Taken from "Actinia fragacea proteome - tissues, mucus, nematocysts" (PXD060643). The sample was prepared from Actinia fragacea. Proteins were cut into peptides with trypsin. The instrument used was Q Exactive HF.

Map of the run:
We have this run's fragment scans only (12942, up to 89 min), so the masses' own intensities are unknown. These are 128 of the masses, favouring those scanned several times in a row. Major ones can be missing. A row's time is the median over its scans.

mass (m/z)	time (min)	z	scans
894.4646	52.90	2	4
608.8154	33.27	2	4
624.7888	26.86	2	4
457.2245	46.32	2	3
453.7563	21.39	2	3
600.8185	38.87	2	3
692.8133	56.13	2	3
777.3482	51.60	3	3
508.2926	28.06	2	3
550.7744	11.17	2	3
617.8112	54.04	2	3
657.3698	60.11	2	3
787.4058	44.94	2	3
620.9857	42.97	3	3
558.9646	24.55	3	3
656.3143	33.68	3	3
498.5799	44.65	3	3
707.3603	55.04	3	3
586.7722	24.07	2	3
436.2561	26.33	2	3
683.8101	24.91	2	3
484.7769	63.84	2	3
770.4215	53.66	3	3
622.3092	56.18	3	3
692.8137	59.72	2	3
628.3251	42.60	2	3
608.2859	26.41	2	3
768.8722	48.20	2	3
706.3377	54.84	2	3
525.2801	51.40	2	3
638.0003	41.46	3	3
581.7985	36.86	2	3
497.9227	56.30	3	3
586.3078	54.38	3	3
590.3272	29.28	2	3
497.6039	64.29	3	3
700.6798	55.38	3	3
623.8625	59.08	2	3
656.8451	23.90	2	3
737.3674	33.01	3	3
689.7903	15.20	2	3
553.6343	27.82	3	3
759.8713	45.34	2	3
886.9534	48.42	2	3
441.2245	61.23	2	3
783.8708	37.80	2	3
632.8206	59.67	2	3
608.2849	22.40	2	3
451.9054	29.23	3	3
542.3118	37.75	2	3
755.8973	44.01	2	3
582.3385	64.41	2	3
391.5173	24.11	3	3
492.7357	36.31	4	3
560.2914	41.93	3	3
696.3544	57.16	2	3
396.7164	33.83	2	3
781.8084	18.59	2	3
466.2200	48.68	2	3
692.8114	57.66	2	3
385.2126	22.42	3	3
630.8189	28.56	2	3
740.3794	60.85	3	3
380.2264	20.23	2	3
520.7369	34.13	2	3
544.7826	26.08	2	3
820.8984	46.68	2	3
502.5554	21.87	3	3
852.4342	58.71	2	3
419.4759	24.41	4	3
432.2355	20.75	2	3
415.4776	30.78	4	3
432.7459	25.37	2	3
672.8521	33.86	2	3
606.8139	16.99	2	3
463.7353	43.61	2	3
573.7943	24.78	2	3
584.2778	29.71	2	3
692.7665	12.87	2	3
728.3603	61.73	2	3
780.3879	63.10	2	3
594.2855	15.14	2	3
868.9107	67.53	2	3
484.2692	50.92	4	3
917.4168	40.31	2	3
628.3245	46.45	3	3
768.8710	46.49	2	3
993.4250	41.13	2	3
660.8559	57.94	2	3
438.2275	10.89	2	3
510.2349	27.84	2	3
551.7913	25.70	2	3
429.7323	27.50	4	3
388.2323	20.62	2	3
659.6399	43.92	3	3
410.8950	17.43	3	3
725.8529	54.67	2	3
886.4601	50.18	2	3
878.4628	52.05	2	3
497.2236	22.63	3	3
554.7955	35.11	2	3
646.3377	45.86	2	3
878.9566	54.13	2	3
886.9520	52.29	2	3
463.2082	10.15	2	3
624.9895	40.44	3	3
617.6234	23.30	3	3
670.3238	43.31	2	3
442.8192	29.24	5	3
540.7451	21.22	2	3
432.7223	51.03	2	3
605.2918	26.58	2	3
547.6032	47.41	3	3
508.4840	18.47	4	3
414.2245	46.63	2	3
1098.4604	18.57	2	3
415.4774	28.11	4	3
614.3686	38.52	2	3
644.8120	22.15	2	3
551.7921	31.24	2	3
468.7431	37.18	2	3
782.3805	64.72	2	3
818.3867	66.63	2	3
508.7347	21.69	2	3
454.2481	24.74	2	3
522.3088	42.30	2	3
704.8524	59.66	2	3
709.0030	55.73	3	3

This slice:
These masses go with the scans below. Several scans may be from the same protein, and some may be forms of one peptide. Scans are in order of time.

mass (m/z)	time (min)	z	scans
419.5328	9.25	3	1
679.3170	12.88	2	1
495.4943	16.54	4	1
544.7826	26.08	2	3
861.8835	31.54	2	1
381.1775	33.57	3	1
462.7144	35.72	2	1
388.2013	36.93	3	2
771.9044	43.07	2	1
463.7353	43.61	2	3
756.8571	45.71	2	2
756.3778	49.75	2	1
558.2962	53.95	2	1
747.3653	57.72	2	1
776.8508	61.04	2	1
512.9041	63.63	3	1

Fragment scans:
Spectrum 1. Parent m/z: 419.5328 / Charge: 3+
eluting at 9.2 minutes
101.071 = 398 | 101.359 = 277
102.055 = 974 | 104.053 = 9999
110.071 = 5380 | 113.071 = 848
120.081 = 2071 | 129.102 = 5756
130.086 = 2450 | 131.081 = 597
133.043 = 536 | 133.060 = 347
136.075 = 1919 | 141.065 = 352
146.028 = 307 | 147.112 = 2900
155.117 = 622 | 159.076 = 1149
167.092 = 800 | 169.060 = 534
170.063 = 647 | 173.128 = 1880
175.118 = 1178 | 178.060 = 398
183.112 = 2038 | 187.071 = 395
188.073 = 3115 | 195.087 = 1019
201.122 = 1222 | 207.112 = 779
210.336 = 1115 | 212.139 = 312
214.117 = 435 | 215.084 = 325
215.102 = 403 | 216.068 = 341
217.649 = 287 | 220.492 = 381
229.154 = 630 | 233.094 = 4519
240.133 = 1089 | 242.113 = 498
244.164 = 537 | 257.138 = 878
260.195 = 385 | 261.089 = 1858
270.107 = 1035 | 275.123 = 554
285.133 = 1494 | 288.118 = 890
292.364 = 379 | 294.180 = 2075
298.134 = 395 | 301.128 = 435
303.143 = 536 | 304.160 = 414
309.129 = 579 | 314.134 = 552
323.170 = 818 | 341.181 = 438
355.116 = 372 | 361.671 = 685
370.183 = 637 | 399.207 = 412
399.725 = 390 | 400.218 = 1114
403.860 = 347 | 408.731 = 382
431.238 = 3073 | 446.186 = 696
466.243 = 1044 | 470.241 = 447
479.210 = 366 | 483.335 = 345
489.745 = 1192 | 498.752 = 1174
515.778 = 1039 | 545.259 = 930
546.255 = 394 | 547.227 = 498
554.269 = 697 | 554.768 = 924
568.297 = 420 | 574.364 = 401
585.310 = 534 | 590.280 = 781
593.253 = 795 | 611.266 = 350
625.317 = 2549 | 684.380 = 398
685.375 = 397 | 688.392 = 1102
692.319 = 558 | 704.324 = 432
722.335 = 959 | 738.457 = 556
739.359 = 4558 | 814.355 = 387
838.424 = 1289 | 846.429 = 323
Annotation: 147.112 -> y1, 294.180 -> y2, 431.238 -> y3, 568.297 -> y4, 625.317 -> y5, 739.359 -> y6, 370.183 -> y6(2+), 838.424 -> y7, 470.241 -> y8(2+), 498.752 -> y9(2+), 261.089 -> b2, 129.102 -> y1-18, 130.086 -> y1-17, 722.335 -> y6-17, 361.671 -> y6-17(2+), 489.745 -> y9-18(2+), 554.269 -> y10-18(2+), 547.227 -> b10-17(2+), 233.094 -> a2, 131.081 -> internal GT-28, 141.065 -> internal GT-18, 159.076 -> internal GT, 167.092 -> internal GH-28, 169.060 -> internal EG-18, 173.128 -> internal TV-28, 183.112 -> internal TV-18, 187.071 -> internal EG, 195.087 -> internal GH, 201.122 -> internal TV, 214.117 -> internal VN, 257.138 -> internal HF-28, 270.107 -> internal EGT-18, 275.123 -> internal HH, 285.133 -> internal HF, 288.118 -> internal EGT, 309.129 -> internal NGH, 446.186 -> internal NGHH, 479.210 -> internal GHHF, 102.055 -> imm. E, 104.053 -> imm. M, 110.071 -> imm. H, 120.081 -> imm. F, 554.768 -> y10-18(2+) isotope
Plausible peptides:
1. MEGTVNGHHFK, probability 99%

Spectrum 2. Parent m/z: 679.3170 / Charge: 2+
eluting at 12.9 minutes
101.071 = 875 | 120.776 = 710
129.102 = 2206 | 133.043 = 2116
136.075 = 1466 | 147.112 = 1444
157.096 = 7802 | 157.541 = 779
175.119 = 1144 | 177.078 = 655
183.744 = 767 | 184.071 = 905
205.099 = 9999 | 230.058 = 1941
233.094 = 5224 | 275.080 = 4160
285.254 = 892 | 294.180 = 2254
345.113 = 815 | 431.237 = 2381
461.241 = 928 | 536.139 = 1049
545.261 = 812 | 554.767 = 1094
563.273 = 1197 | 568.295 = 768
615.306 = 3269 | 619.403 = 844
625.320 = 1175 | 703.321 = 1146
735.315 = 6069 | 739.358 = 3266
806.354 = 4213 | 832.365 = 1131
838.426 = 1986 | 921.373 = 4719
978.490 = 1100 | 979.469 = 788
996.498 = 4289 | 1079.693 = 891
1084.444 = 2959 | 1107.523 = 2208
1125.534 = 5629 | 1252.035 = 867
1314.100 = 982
Relative to scan 1, the neutral mass is about 101.04 Da heavier. Recurring here: that scan's y1, y2, y3, y4, y5, y6 and y7.
Annotation: 147.112 -> y1, 294.180 -> y2, 431.237 -> y3, 568.295 -> y4, 625.320 -> y5, 739.358 -> y6, 838.426 -> y7, 996.498 -> y9, 1125.534 -> y10, 563.273 -> y10(2+), 233.094 -> b2, 129.102 -> y1-18, 978.490 -> y9-18, 979.469 -> y9-17, 1107.523 -> y10-18, 205.099 -> a2
Plausible peptides:
1. TMEGTVNGHHFK, probability 99%

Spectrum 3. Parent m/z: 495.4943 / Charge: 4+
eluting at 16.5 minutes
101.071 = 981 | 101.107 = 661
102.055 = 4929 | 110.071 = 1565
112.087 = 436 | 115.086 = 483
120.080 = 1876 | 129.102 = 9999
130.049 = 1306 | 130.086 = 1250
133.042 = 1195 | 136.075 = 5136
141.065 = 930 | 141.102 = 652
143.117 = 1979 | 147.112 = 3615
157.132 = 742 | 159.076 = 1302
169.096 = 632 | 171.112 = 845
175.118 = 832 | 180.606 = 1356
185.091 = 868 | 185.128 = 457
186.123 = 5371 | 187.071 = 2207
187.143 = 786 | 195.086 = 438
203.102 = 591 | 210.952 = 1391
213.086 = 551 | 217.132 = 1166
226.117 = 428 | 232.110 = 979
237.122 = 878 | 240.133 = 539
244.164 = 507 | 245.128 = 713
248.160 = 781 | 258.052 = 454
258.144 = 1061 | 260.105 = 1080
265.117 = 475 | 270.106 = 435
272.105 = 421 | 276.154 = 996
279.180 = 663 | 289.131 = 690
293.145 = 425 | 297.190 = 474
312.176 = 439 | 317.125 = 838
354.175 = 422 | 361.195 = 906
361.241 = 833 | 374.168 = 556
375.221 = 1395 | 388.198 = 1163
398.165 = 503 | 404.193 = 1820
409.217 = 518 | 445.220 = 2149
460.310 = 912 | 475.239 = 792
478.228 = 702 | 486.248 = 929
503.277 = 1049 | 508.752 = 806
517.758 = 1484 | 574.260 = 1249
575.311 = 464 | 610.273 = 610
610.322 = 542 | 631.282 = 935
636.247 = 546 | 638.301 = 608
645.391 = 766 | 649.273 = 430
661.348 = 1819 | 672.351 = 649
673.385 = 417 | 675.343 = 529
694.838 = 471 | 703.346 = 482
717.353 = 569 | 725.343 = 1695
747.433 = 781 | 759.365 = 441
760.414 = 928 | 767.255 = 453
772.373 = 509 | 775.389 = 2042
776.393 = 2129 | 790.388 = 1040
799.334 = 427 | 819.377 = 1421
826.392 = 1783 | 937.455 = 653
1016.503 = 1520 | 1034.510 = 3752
Annotation: 147.112 -> y1, 276.154 -> y2, 375.221 -> y3, 503.277 -> y4, 661.348 -> y6, 790.388 -> y7, 937.455 -> y8, 1034.510 -> y9, 517.758 -> y9(2+), 703.346 -> y13(2+), 289.131 -> b2, 388.198 -> b3, 445.220 -> b4, 574.260 -> b5, 631.282 -> b6, 129.102 -> y1-18, 130.086 -> y1-17, 258.144 -> y2-18, 486.248 -> y4-17, 772.373 -> y7-18, 1016.503 -> y9-18, 508.752 -> y9-18(2+), 694.838 -> y13-17(2+), 272.105 -> b2-17, 799.334 -> b8-18, 101.107 -> a1, 317.125 -> internal C[Carbamidomethyl]VG, 374.168 -> internal PFE, 101.071 -> imm. Q, 102.055 -> imm. E, 120.080 -> imm. F, 133.042 -> imm. C(cam)
Plausible peptides:
1. KC[Carbamidomethyl]VGEGEGKPFEGTQVEK, probability 99%

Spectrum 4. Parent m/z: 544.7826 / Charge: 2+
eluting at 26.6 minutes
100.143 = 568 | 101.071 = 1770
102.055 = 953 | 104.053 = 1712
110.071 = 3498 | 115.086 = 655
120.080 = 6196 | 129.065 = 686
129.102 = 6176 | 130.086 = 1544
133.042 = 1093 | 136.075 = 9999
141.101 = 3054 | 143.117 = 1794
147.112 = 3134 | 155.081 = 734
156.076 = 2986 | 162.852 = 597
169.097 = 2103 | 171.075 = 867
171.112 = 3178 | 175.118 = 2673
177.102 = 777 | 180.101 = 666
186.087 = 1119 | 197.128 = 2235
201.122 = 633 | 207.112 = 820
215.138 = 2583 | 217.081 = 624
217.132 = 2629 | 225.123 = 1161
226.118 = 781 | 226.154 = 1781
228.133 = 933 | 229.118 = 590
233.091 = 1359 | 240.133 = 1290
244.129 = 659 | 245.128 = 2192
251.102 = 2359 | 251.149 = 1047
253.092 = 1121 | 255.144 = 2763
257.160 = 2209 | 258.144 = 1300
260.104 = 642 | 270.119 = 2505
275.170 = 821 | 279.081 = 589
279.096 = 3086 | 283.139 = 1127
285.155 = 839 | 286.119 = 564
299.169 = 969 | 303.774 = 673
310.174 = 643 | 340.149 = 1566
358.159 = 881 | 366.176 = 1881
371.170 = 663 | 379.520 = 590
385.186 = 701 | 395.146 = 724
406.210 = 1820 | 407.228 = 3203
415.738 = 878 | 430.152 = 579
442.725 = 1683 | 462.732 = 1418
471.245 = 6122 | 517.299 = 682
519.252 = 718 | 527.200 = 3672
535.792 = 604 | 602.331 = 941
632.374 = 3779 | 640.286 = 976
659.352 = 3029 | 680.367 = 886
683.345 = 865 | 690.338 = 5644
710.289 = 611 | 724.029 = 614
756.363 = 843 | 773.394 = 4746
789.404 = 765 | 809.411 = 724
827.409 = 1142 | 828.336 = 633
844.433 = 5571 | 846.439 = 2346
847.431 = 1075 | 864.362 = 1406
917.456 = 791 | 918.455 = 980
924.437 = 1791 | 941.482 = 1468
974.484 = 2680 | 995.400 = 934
Annotation: 147.112 -> y1, 275.170 -> y2, 406.210 -> y3, 602.331 -> y5, 659.352 -> y6, 773.394 -> y7, 844.433 -> y8, 941.482 -> y9, 471.245 -> y9(2+), 245.128 -> b2, 683.345 -> b7, 129.102 -> y1-18, 130.086 -> y1-17, 257.160 -> y2-18, 258.144 -> y2-17, 756.363 -> y7-17, 827.409 -> y8-17, 462.732 -> y9-17(2+), 924.437 -> b9-18, 217.132 -> a2, 283.139 -> internal PAN, 385.186 -> internal GPVM, 101.071 -> imm. Q, 104.053 -> imm. M, 120.080 -> imm. F
Plausible peptides:
1. FPANGPVMQK, probability 99%

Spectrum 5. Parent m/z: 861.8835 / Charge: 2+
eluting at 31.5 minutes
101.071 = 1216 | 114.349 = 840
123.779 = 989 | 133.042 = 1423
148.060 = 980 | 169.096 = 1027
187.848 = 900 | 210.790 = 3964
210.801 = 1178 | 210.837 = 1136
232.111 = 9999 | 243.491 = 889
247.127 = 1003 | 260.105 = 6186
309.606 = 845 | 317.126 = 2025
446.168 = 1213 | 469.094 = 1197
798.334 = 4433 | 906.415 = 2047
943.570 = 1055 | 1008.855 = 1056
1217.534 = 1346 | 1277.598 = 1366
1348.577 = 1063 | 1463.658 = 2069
Annotation: 148.060 -> y1, 247.127 -> y2, 906.415 -> y8, 1277.598 -> y12, 1463.658 -> y14, 260.105 -> b2, 317.126 -> b3, 446.168 -> b4, 1348.577 -> b13, 133.042 -> a1, 232.111 -> a2, 101.071 -> imm. Q
Plausible peptides:
1. C[Carbamidomethyl]VGEGEGKPFEGTQVE, probability 90%

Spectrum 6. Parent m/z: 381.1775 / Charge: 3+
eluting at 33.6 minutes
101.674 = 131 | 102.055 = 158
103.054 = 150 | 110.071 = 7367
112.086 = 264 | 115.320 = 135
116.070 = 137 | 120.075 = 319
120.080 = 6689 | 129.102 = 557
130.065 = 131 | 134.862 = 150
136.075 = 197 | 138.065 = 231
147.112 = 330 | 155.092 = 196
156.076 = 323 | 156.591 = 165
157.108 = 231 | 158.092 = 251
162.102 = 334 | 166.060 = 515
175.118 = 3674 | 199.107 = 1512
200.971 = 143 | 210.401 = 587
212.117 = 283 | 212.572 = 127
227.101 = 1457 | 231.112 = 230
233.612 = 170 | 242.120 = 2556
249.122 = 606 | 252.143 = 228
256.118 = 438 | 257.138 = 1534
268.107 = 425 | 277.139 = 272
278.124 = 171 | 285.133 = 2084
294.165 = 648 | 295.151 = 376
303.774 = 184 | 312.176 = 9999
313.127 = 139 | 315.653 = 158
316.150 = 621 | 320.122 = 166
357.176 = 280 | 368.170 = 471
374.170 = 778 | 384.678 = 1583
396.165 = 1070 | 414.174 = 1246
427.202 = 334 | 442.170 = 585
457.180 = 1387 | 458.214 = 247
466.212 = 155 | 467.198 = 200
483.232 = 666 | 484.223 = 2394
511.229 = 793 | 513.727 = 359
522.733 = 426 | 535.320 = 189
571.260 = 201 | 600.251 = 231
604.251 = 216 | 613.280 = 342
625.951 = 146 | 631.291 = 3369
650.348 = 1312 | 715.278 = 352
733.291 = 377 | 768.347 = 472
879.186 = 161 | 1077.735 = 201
Annotation: 175.118 -> y1, 312.176 -> y2, 156.591 -> y2(2+), 427.202 -> y3, 484.223 -> y4, 631.291 -> y5, 316.150 -> y5(2+), 768.347 -> y6, 384.678 -> y6(2+), 458.214 -> y7(2+), 522.733 -> y8(2+), 227.101 -> b2, 374.170 -> b3, 511.229 -> b4, 256.118 -> b4(2+), 157.108 -> y1-18, 158.092 -> y1-17, 294.165 -> y2-18, 295.151 -> y2-17, 466.212 -> y4-18, 467.198 -> y4-17, 233.612 -> y4-18(2+), 613.280 -> y5-18, 513.727 -> y8-18(2+), 199.107 -> a2, 483.232 -> a4, 571.260 -> precursor(2+), 257.138 -> internal FH-28, 285.133 -> internal FH, 320.122 -> internal FGD, 396.165 -> internal EFH-18, 414.174 -> internal EFH, 457.180 -> internal HFGD, 102.055 -> imm. E, 110.071 -> imm. H, 112.086 -> imm. R-17, 120.080 -> imm. F
Plausible peptides:
1. PEFHFGDHR, probability 99%

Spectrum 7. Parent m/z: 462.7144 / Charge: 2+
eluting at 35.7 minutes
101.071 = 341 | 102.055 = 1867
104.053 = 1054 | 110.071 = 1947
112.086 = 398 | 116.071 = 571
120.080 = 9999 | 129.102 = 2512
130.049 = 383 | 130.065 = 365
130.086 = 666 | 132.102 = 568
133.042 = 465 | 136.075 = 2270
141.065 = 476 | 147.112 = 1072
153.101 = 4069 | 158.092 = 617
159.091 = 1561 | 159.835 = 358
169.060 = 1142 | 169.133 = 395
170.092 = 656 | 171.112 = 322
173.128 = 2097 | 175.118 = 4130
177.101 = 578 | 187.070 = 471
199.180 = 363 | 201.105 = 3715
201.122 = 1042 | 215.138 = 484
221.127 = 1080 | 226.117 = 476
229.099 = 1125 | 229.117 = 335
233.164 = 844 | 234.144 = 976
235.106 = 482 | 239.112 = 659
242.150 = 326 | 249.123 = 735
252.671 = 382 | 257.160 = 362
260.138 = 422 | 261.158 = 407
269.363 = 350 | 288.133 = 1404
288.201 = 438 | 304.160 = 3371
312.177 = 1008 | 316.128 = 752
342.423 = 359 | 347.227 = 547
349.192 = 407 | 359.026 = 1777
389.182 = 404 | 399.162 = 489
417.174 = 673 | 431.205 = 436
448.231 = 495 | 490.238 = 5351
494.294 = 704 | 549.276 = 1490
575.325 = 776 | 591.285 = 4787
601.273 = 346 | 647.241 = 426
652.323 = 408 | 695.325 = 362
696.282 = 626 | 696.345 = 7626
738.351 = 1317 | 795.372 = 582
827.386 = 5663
Annotation: 175.118 -> y1, 304.160 -> y2, 490.238 -> y3, 591.285 -> y4, 738.351 -> y5, 795.372 -> y6, 187.070 -> b2, 158.092 -> y1-17, 389.182 -> y6-18(2+), 169.060 -> b2-18, 316.128 -> b3-18, 417.174 -> b4-18, 102.055 -> a1, 112.086 -> imm. R-17, 120.080 -> imm. F, 159.091 -> imm. W
Plausible peptides:
1. EGFTWER, probability 99%

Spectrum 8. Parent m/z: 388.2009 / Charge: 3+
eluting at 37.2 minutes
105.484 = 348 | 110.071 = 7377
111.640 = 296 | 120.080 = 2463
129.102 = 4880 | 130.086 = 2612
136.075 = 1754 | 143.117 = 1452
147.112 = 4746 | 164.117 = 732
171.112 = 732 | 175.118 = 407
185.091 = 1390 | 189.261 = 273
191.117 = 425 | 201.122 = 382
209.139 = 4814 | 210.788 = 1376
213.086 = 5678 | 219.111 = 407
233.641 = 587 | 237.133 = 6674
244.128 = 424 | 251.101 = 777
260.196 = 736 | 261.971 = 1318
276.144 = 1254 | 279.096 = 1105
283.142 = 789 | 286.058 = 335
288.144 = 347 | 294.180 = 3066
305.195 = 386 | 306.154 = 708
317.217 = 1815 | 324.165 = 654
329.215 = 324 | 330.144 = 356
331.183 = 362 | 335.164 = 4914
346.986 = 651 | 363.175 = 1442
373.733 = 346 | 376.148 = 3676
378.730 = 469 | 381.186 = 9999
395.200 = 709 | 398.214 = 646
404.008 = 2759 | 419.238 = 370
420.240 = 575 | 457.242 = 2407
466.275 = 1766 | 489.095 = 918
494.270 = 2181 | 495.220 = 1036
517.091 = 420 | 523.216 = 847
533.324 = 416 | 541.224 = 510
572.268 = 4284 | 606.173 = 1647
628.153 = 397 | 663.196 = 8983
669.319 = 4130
Annotation: 147.112 -> y1, 294.180 -> y2, 457.242 -> y3, 572.268 -> y4, 669.319 -> y5, 335.164 -> y5(2+), 237.133 -> b2, 324.165 -> b3, 381.186 -> b4, 494.270 -> b5, 129.102 -> y1-18, 130.086 -> y1-17, 306.154 -> b3-18, 363.175 -> b4-18, 209.139 -> a2, 466.275 -> a5, 143.117 -> internal GI-28, 171.112 -> internal GI, 185.091 -> internal PD-28, 213.086 -> internal PD, 244.128 -> internal VSG, 251.101 -> internal DY-28, 279.096 -> internal DY, 376.148 -> internal PDY, 523.216 -> internal PDYF, 110.071 -> imm. H, 120.080 -> imm. F, 136.075 -> imm. Y
Plausible peptides:
1. HVSGIPDYFK, probability 99%

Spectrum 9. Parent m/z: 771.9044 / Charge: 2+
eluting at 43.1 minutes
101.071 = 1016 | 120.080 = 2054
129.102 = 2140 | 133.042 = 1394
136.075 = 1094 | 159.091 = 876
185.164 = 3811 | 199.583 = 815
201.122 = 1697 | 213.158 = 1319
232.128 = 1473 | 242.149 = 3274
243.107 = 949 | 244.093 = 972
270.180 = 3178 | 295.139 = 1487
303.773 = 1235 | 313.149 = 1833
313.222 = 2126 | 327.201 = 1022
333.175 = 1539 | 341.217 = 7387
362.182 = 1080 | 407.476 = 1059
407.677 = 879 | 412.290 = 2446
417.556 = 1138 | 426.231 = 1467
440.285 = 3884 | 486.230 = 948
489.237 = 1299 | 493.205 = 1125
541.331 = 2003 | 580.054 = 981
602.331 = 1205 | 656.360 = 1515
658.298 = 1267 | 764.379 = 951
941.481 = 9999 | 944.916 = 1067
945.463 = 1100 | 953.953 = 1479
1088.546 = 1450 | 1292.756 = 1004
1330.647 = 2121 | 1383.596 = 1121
Annotation: 1088.546 -> y10, 1330.647 -> y13, 213.158 -> b2, 270.180 -> b3, 341.217 -> b4, 602.331 -> b6, 941.481 -> b10, 129.102 -> y1-18, 185.164 -> a2, 313.222 -> a4, 242.149 -> internal IGA, 243.107 -> internal GAN, 101.071 -> imm. Q, 120.080 -> imm. F
Plausible peptides:
1. VIGANFPANGPVMQK, probability 90%

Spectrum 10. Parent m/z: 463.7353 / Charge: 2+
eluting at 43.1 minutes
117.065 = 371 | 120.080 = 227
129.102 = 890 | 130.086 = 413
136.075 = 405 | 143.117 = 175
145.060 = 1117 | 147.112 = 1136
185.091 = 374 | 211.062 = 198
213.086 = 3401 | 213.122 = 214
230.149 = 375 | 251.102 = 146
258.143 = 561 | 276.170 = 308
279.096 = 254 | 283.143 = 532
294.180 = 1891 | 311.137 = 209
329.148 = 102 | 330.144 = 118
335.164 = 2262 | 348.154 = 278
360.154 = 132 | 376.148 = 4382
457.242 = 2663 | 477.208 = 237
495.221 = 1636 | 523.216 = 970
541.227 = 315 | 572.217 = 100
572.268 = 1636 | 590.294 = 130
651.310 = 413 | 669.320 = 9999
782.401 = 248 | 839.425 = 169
Relative to scan 8, the neutral mass is about 236.12 Da lighter. The peaks in common include scan 8's y1, y2, y3, y4, y5 and y5(2+). Moved by the same mass: that scan's b4 to 145.060 (b2 here), b5 to 258.143 (b3 here).
Annotation: 147.112 -> y1, 294.180 -> y2, 457.242 -> y3, 572.268 -> y4, 669.320 -> y5, 335.164 -> y5(2+), 782.401 -> y6, 839.425 -> y7, 145.060 -> b2, 258.143 -> b3, 129.102 -> y1-18, 130.086 -> y1-17, 276.170 -> y2-18, 651.310 -> y5-18, 117.065 -> a2, 230.149 -> a3, 185.091 -> internal PD-28, 213.086 -> internal PD, 251.102 -> internal DY-28, 279.096 -> internal DY, 283.143 -> internal YF-28, 311.137 -> internal YF, 376.148 -> internal PDY, 523.216 -> internal PDYF, 120.080 -> imm. F, 136.075 -> imm. Y
Plausible peptides:
1. SGIPDYFK, probability 99%

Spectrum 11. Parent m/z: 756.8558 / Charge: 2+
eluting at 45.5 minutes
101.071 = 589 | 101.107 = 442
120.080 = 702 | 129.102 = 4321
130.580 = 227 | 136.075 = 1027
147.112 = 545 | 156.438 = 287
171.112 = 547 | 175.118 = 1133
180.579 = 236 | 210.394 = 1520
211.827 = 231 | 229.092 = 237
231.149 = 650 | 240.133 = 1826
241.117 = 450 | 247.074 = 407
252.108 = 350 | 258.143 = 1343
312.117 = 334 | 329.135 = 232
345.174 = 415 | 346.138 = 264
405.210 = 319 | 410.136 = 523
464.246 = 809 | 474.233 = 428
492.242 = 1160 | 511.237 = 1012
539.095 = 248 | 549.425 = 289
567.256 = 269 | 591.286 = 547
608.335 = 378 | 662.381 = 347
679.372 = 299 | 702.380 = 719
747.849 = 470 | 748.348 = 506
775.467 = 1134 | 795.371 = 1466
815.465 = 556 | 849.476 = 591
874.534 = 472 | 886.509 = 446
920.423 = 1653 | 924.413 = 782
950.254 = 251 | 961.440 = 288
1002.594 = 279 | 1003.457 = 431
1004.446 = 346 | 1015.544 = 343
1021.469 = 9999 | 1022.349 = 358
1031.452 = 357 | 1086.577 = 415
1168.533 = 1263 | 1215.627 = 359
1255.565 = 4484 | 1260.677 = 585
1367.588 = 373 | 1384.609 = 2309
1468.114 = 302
Against scan 7, the neutral mass is about 588.28 Da heavier. Recurring here: scan 7's y1, y4 and y6.
Annotation: 175.118 -> y1, 591.286 -> y4, 795.371 -> y6, 924.413 -> y7, 1021.469 -> y8, 511.237 -> y8(2+), 1168.533 -> y9, 1255.565 -> y10, 1384.609 -> y11, 258.143 -> b2, 345.174 -> b3, 492.242 -> b4, 1003.457 -> y8-18, 1004.446 -> y8-17, 1367.588 -> y11-17, 240.133 -> b2-18, 241.117 -> b2-17, 474.233 -> b4-18, 101.107 -> a1, 464.246 -> a4, 747.849 -> precursor-18(2+), 748.348 -> precursor-17(2+), 120.080 -> imm. F
Plausible peptides:
1. KESFPEGFTWER, probability 90%

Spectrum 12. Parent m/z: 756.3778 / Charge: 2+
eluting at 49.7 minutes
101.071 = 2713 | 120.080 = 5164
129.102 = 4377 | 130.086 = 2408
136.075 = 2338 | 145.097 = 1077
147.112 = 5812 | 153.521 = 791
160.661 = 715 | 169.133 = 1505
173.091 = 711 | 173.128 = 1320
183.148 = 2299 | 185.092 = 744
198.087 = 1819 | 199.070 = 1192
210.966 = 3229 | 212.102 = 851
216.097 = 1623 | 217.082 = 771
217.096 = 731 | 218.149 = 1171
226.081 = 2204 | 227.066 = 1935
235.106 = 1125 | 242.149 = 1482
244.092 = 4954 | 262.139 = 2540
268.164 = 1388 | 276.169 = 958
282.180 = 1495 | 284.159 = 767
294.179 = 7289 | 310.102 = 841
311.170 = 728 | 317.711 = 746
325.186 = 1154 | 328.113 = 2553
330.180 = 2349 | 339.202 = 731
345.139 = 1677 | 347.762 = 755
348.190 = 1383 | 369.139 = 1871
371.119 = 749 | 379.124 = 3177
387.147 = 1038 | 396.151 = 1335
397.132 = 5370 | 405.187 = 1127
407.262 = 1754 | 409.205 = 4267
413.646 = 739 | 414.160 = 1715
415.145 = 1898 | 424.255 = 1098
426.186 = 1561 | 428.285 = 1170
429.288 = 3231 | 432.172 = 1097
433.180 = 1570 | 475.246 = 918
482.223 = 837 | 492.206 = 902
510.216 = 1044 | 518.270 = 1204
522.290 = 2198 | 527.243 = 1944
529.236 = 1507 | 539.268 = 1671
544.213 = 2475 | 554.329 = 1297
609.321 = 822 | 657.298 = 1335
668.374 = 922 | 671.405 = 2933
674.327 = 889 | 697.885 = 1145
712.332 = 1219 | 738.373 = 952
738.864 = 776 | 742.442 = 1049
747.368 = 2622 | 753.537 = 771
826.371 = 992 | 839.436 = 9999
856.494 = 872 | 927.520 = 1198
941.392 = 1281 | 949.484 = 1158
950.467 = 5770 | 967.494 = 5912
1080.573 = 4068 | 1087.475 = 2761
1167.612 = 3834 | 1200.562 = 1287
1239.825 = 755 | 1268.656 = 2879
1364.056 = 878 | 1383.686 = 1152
Annotation: 147.112 -> y1, 294.179 -> y2, 407.262 -> y3, 554.329 -> y4, 668.374 -> y5, 839.436 -> y7, 967.494 -> y8, 1080.573 -> y9, 1167.612 -> y10, 1268.656 -> y11, 1383.686 -> y12, 244.092 -> b2, 345.139 -> b3, 432.172 -> b4, 129.102 -> y1-18, 130.086 -> y1-17, 276.169 -> y2-18, 950.467 -> y8-17, 226.081 -> b2-18, 227.066 -> b2-17, 328.113 -> b3-17, 414.160 -> b4-18, 415.145 -> b4-17, 527.243 -> b5-18, 712.332 -> b7-18, 826.371 -> b8-18, 941.392 -> b9-17, 1087.475 -> b10-18, 1200.562 -> b11-18, 101.071 -> a1, 216.097 -> a2, 747.368 -> precursor-18(2+), 199.070 -> internal DT-18, 217.082 -> internal DT, 242.149 -> internal LQ, 433.180 -> internal GNNF, 120.080 -> imm. F
Plausible peptides:
1. QDTSLQGNNFIFK, probability 99%

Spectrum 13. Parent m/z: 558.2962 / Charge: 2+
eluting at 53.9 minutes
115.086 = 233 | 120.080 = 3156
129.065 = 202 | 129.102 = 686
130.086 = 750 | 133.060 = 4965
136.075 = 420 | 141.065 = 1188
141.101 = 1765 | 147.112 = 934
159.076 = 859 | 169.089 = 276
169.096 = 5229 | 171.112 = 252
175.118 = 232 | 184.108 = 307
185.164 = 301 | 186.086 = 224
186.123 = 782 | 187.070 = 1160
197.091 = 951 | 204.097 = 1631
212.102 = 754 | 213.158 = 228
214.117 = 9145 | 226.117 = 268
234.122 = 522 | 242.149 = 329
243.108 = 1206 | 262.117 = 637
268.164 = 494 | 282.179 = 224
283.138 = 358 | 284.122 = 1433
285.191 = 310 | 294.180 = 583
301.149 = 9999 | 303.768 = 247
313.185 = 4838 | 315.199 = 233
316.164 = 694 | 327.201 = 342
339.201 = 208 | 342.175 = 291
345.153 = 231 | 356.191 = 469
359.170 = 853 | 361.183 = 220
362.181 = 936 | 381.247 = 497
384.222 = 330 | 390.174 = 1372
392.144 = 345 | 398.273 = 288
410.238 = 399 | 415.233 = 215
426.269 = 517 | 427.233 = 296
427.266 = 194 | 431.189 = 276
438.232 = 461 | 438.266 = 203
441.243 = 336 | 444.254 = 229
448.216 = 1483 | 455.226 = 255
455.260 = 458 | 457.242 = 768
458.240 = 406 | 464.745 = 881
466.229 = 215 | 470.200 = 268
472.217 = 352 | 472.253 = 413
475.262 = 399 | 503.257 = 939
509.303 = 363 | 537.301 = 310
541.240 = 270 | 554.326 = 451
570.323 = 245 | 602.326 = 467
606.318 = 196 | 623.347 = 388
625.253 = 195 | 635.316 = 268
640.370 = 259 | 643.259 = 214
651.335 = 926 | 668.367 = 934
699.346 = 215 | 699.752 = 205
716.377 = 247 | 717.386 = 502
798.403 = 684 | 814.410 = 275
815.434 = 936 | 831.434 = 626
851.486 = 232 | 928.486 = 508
Annotation: 133.060 -> y1, 204.097 -> y2, 301.149 -> y3, 448.216 -> y4, 214.117 -> b2, 313.185 -> b3, 426.269 -> b4, 554.326 -> b6, 668.367 -> b7, 815.434 -> b8, 186.086 -> y2-18, 187.070 -> y2-17, 283.138 -> y3-18, 284.122 -> y3-17, 431.189 -> y4-17, 197.091 -> b2-17, 537.301 -> b6-17, 798.403 -> b8-17, 186.123 -> a2, 285.191 -> a3, 398.273 -> a4, 640.370 -> a7, 129.065 -> internal GA, 141.101 -> internal PA-28, 169.096 -> internal PA, 171.112 -> internal IG, 185.164 -> internal VI-28, 213.158 -> internal VI, 234.122 -> internal NF-28, 242.149 -> internal IGA, 243.108 -> internal GAN, 262.117 -> internal NF, 316.164 -> internal FPA, 327.201 -> internal NVI, 356.191 -> internal IGAN, 359.170 -> internal NFP, 384.222 -> internal NVIG, 390.174 -> internal GANF, 120.080 -> imm. F
Plausible peptides:
1. VNVIGANFPAN, probability 99%

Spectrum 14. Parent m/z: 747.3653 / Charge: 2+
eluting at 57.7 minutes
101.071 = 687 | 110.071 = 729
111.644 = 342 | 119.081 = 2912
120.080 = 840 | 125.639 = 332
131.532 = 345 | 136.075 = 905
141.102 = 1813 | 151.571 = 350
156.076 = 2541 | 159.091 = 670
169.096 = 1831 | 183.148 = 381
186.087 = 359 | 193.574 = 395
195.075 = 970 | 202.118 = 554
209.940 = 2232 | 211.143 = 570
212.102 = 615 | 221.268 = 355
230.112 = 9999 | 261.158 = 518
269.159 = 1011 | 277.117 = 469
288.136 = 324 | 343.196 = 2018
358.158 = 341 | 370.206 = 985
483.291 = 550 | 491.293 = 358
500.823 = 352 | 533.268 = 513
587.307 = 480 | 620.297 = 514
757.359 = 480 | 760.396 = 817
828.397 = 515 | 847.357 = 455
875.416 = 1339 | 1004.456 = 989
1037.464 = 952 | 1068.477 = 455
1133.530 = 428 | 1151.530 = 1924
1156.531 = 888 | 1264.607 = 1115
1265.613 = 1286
Annotation: 156.076 -> y1, 269.159 -> y2, 370.206 -> y3, 483.291 -> y4, 760.396 -> y7, 875.416 -> y8, 1004.456 -> y9, 1151.530 -> y10, 1264.607 -> y11, 230.112 -> b2, 343.196 -> b3, 1133.530 -> y10-18, 212.102 -> b2-18, 202.118 -> a2, 261.158 -> internal IF, 277.117 -> internal FE, 101.071 -> imm. Q, 110.071 -> imm. H, 120.080 -> imm. F, 136.075 -> imm. Y, 1265.613 -> y11 isotope
Plausible peptides:
1. TQIFEDGGYLTIH, probability 99%

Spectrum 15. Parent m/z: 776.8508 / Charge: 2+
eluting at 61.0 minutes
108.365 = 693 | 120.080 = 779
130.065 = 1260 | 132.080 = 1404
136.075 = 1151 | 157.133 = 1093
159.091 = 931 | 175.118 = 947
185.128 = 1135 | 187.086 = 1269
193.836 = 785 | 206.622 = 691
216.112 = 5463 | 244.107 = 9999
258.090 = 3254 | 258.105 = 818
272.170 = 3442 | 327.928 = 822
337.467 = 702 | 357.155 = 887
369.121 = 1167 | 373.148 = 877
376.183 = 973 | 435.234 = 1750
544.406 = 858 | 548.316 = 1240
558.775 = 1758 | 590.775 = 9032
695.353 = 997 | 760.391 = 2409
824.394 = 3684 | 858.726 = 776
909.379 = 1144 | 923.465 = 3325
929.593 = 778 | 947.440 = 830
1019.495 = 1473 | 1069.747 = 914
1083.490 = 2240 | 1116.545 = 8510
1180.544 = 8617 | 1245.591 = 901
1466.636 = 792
Annotation: 175.118 -> y1, 272.170 -> y2, 435.234 -> y3, 548.316 -> y4, 695.353 -> y5, 824.394 -> y6, 923.465 -> y7, 1083.490 -> y8, 1180.544 -> y9, 590.775 -> y9(2+), 244.107 -> b2, 373.148 -> b3, 760.391 -> y6-64, 1019.495 -> y8-64, 1116.545 -> y9-64, 558.775 -> y9-64(2+), 1245.591 -> y10-64, 216.112 -> a2, 258.090 -> internal PC[Carbamidomethyl], 357.155 -> internal PC[Carbamidomethyl]V, 136.075 -> imm. Y, 159.091 -> imm. W
Plausible peptides:
1. GWEPC[Carbamidomethyl]VEM[Oxidation]LYPR, probability 99%

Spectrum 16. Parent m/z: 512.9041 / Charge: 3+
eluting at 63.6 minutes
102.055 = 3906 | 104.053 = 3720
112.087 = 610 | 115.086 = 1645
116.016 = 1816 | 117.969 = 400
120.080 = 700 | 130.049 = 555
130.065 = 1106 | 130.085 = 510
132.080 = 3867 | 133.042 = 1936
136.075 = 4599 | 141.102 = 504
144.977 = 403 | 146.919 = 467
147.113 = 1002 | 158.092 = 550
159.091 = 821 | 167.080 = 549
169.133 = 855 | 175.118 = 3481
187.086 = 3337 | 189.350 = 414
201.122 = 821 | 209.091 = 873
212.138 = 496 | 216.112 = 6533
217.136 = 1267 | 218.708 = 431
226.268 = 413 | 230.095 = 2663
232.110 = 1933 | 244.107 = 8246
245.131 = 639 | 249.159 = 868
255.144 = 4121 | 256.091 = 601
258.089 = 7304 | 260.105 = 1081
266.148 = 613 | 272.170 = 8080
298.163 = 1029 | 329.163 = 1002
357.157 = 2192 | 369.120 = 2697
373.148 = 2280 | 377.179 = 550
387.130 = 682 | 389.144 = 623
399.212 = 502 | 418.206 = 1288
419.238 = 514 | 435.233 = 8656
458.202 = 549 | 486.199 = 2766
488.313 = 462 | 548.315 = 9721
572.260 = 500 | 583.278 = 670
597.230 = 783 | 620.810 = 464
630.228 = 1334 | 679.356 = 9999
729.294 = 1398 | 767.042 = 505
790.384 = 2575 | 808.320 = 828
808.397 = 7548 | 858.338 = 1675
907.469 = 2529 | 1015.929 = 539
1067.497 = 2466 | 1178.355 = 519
Relative to scan 15, the neutral mass is about 16.00 Da lighter. Recurring here: scan 15's b2, b3, y1, y2, y3 and y4. Shifted by that mass: scan 15's y5 to 679.356, y6 to 808.397, y7 to 907.469, y8 to 1067.497.
Annotation: 175.118 -> y1, 272.170 -> y2, 435.233 -> y3, 548.315 -> y4, 679.356 -> y5, 808.397 -> y6, 907.469 -> y7, 1067.497 -> y8, 244.107 -> b2, 373.148 -> b3, 630.228 -> b5, 729.294 -> b6, 858.338 -> b7, 158.092 -> y1-17, 255.144 -> y2-17, 418.206 -> y3-17, 266.148 -> y4-17(2+), 790.384 -> y6-18, 216.112 -> a2, 217.136 -> internal ML-28, 230.095 -> internal PC[Carbamidomethyl]-28, 232.110 -> internal C[Carbamidomethyl]V-28, 245.131 -> internal ML, 258.089 -> internal PC[Carbamidomethyl], 260.105 -> internal C[Carbamidomethyl]V, 357.157 -> internal PC[Carbamidomethyl]V, 369.120 -> internal EPC[Carbamidomethyl]-18, 387.130 -> internal EPC[Carbamidomethyl], 389.144 -> internal C[Carbamidomethyl]VE, 486.199 -> internal EPC[Carbamidomethyl]V, 102.055 -> imm. E, 104.053 -> imm. M, 112.087 -> imm. R-17, 133.042 -> imm. C(cam), 136.075 -> imm. Y, 159.091 -> imm. W
Plausible peptides:
1. GWEPC[Carbamidomethyl]VEMLYPR, probability 99%

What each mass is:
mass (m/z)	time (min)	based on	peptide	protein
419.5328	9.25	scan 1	MEGTVNGHHFK	GFP-like non-fluorescent chromoprotein FP595 (A0A6P8H3W9)
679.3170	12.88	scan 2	TMEGTVNGHHFK	GFP-like non-fluorescent chromoprotein FP595 (A0A6P8H3W9)
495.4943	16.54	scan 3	KC[Carbamidomethyl]VGEGEGKPFEGTQVEK	a variant or close relative of GFP-like non-fluorescent chromoprotein FP595 (A0A6P8H3W9)
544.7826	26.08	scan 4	FPANGPVMQK	a variant or close relative of GFP-like non-fluorescent chromoprotein FP595 (A0A6P8H3W9)
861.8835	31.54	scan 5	C[Carbamidomethyl]VGEGEGKPFEGTQVE	a variant or close relative of GFP-like non-fluorescent chromoprotein FP595 (A0A6P8H3W9)
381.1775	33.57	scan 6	PEFHFGDHR	GFP-like non-fluorescent chromoprotein FP595 (A0A6P8H3W9)
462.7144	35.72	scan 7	EGFTWER	GFP-like non-fluorescent chromoprotein FP595 (A0A6P8H3W9)
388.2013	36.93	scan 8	HVSGIPDYFK	GFP-like non-fluorescent chromoprotein FP595 (A0A6P8H3W9)
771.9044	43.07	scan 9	VIGANFPANGPVMQK	a variant or close relative of GFP-like non-fluorescent chromoprotein FP595 (A0A6P8H3W9)
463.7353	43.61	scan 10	SGIPDYFK	GFP-like non-fluorescent chromoprotein FP595 (A0A6P8H3W9)
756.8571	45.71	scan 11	KESFPEGFTWER	GFP-like non-fluorescent chromoprotein FP595 (A0A6P8H3W9)
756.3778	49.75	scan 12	QDTSLQGNNFIFK	GFP-like non-fluorescent chromoprotein FP595 (A0A6P8H3W9)
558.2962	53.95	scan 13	VNVIGANFPAN	GFP-like non-fluorescent chromoprotein FP595 (A0A6P8H3W9)
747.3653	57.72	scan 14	TQIFEDGGYLTIH	GFP-like non-fluorescent chromoprotein FP595 (A0A6P8H3W9)
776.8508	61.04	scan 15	GWEPC[Carbamidomethyl]VEM[Oxidation]LYPR	GFP-like non-fluorescent chromoprotein FP595 (A0A6P8H3W9)
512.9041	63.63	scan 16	GWEPC[Carbamidomethyl]VEMLYPR	GFP-like non-fluorescent chromoprotein FP595 (A0A6P8H3W9)

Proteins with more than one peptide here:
- Scans 1, 2, 3, 4, 5, 6, 7, 8, 9, 10, 11, 12, 13, 14, 15 and 16: 15 peptides of GFP-like non-fluorescent chromoprotein FP595 (LOC116287602, A0A6P8H3W9, Actinia tenebrosa) or of its close relatives.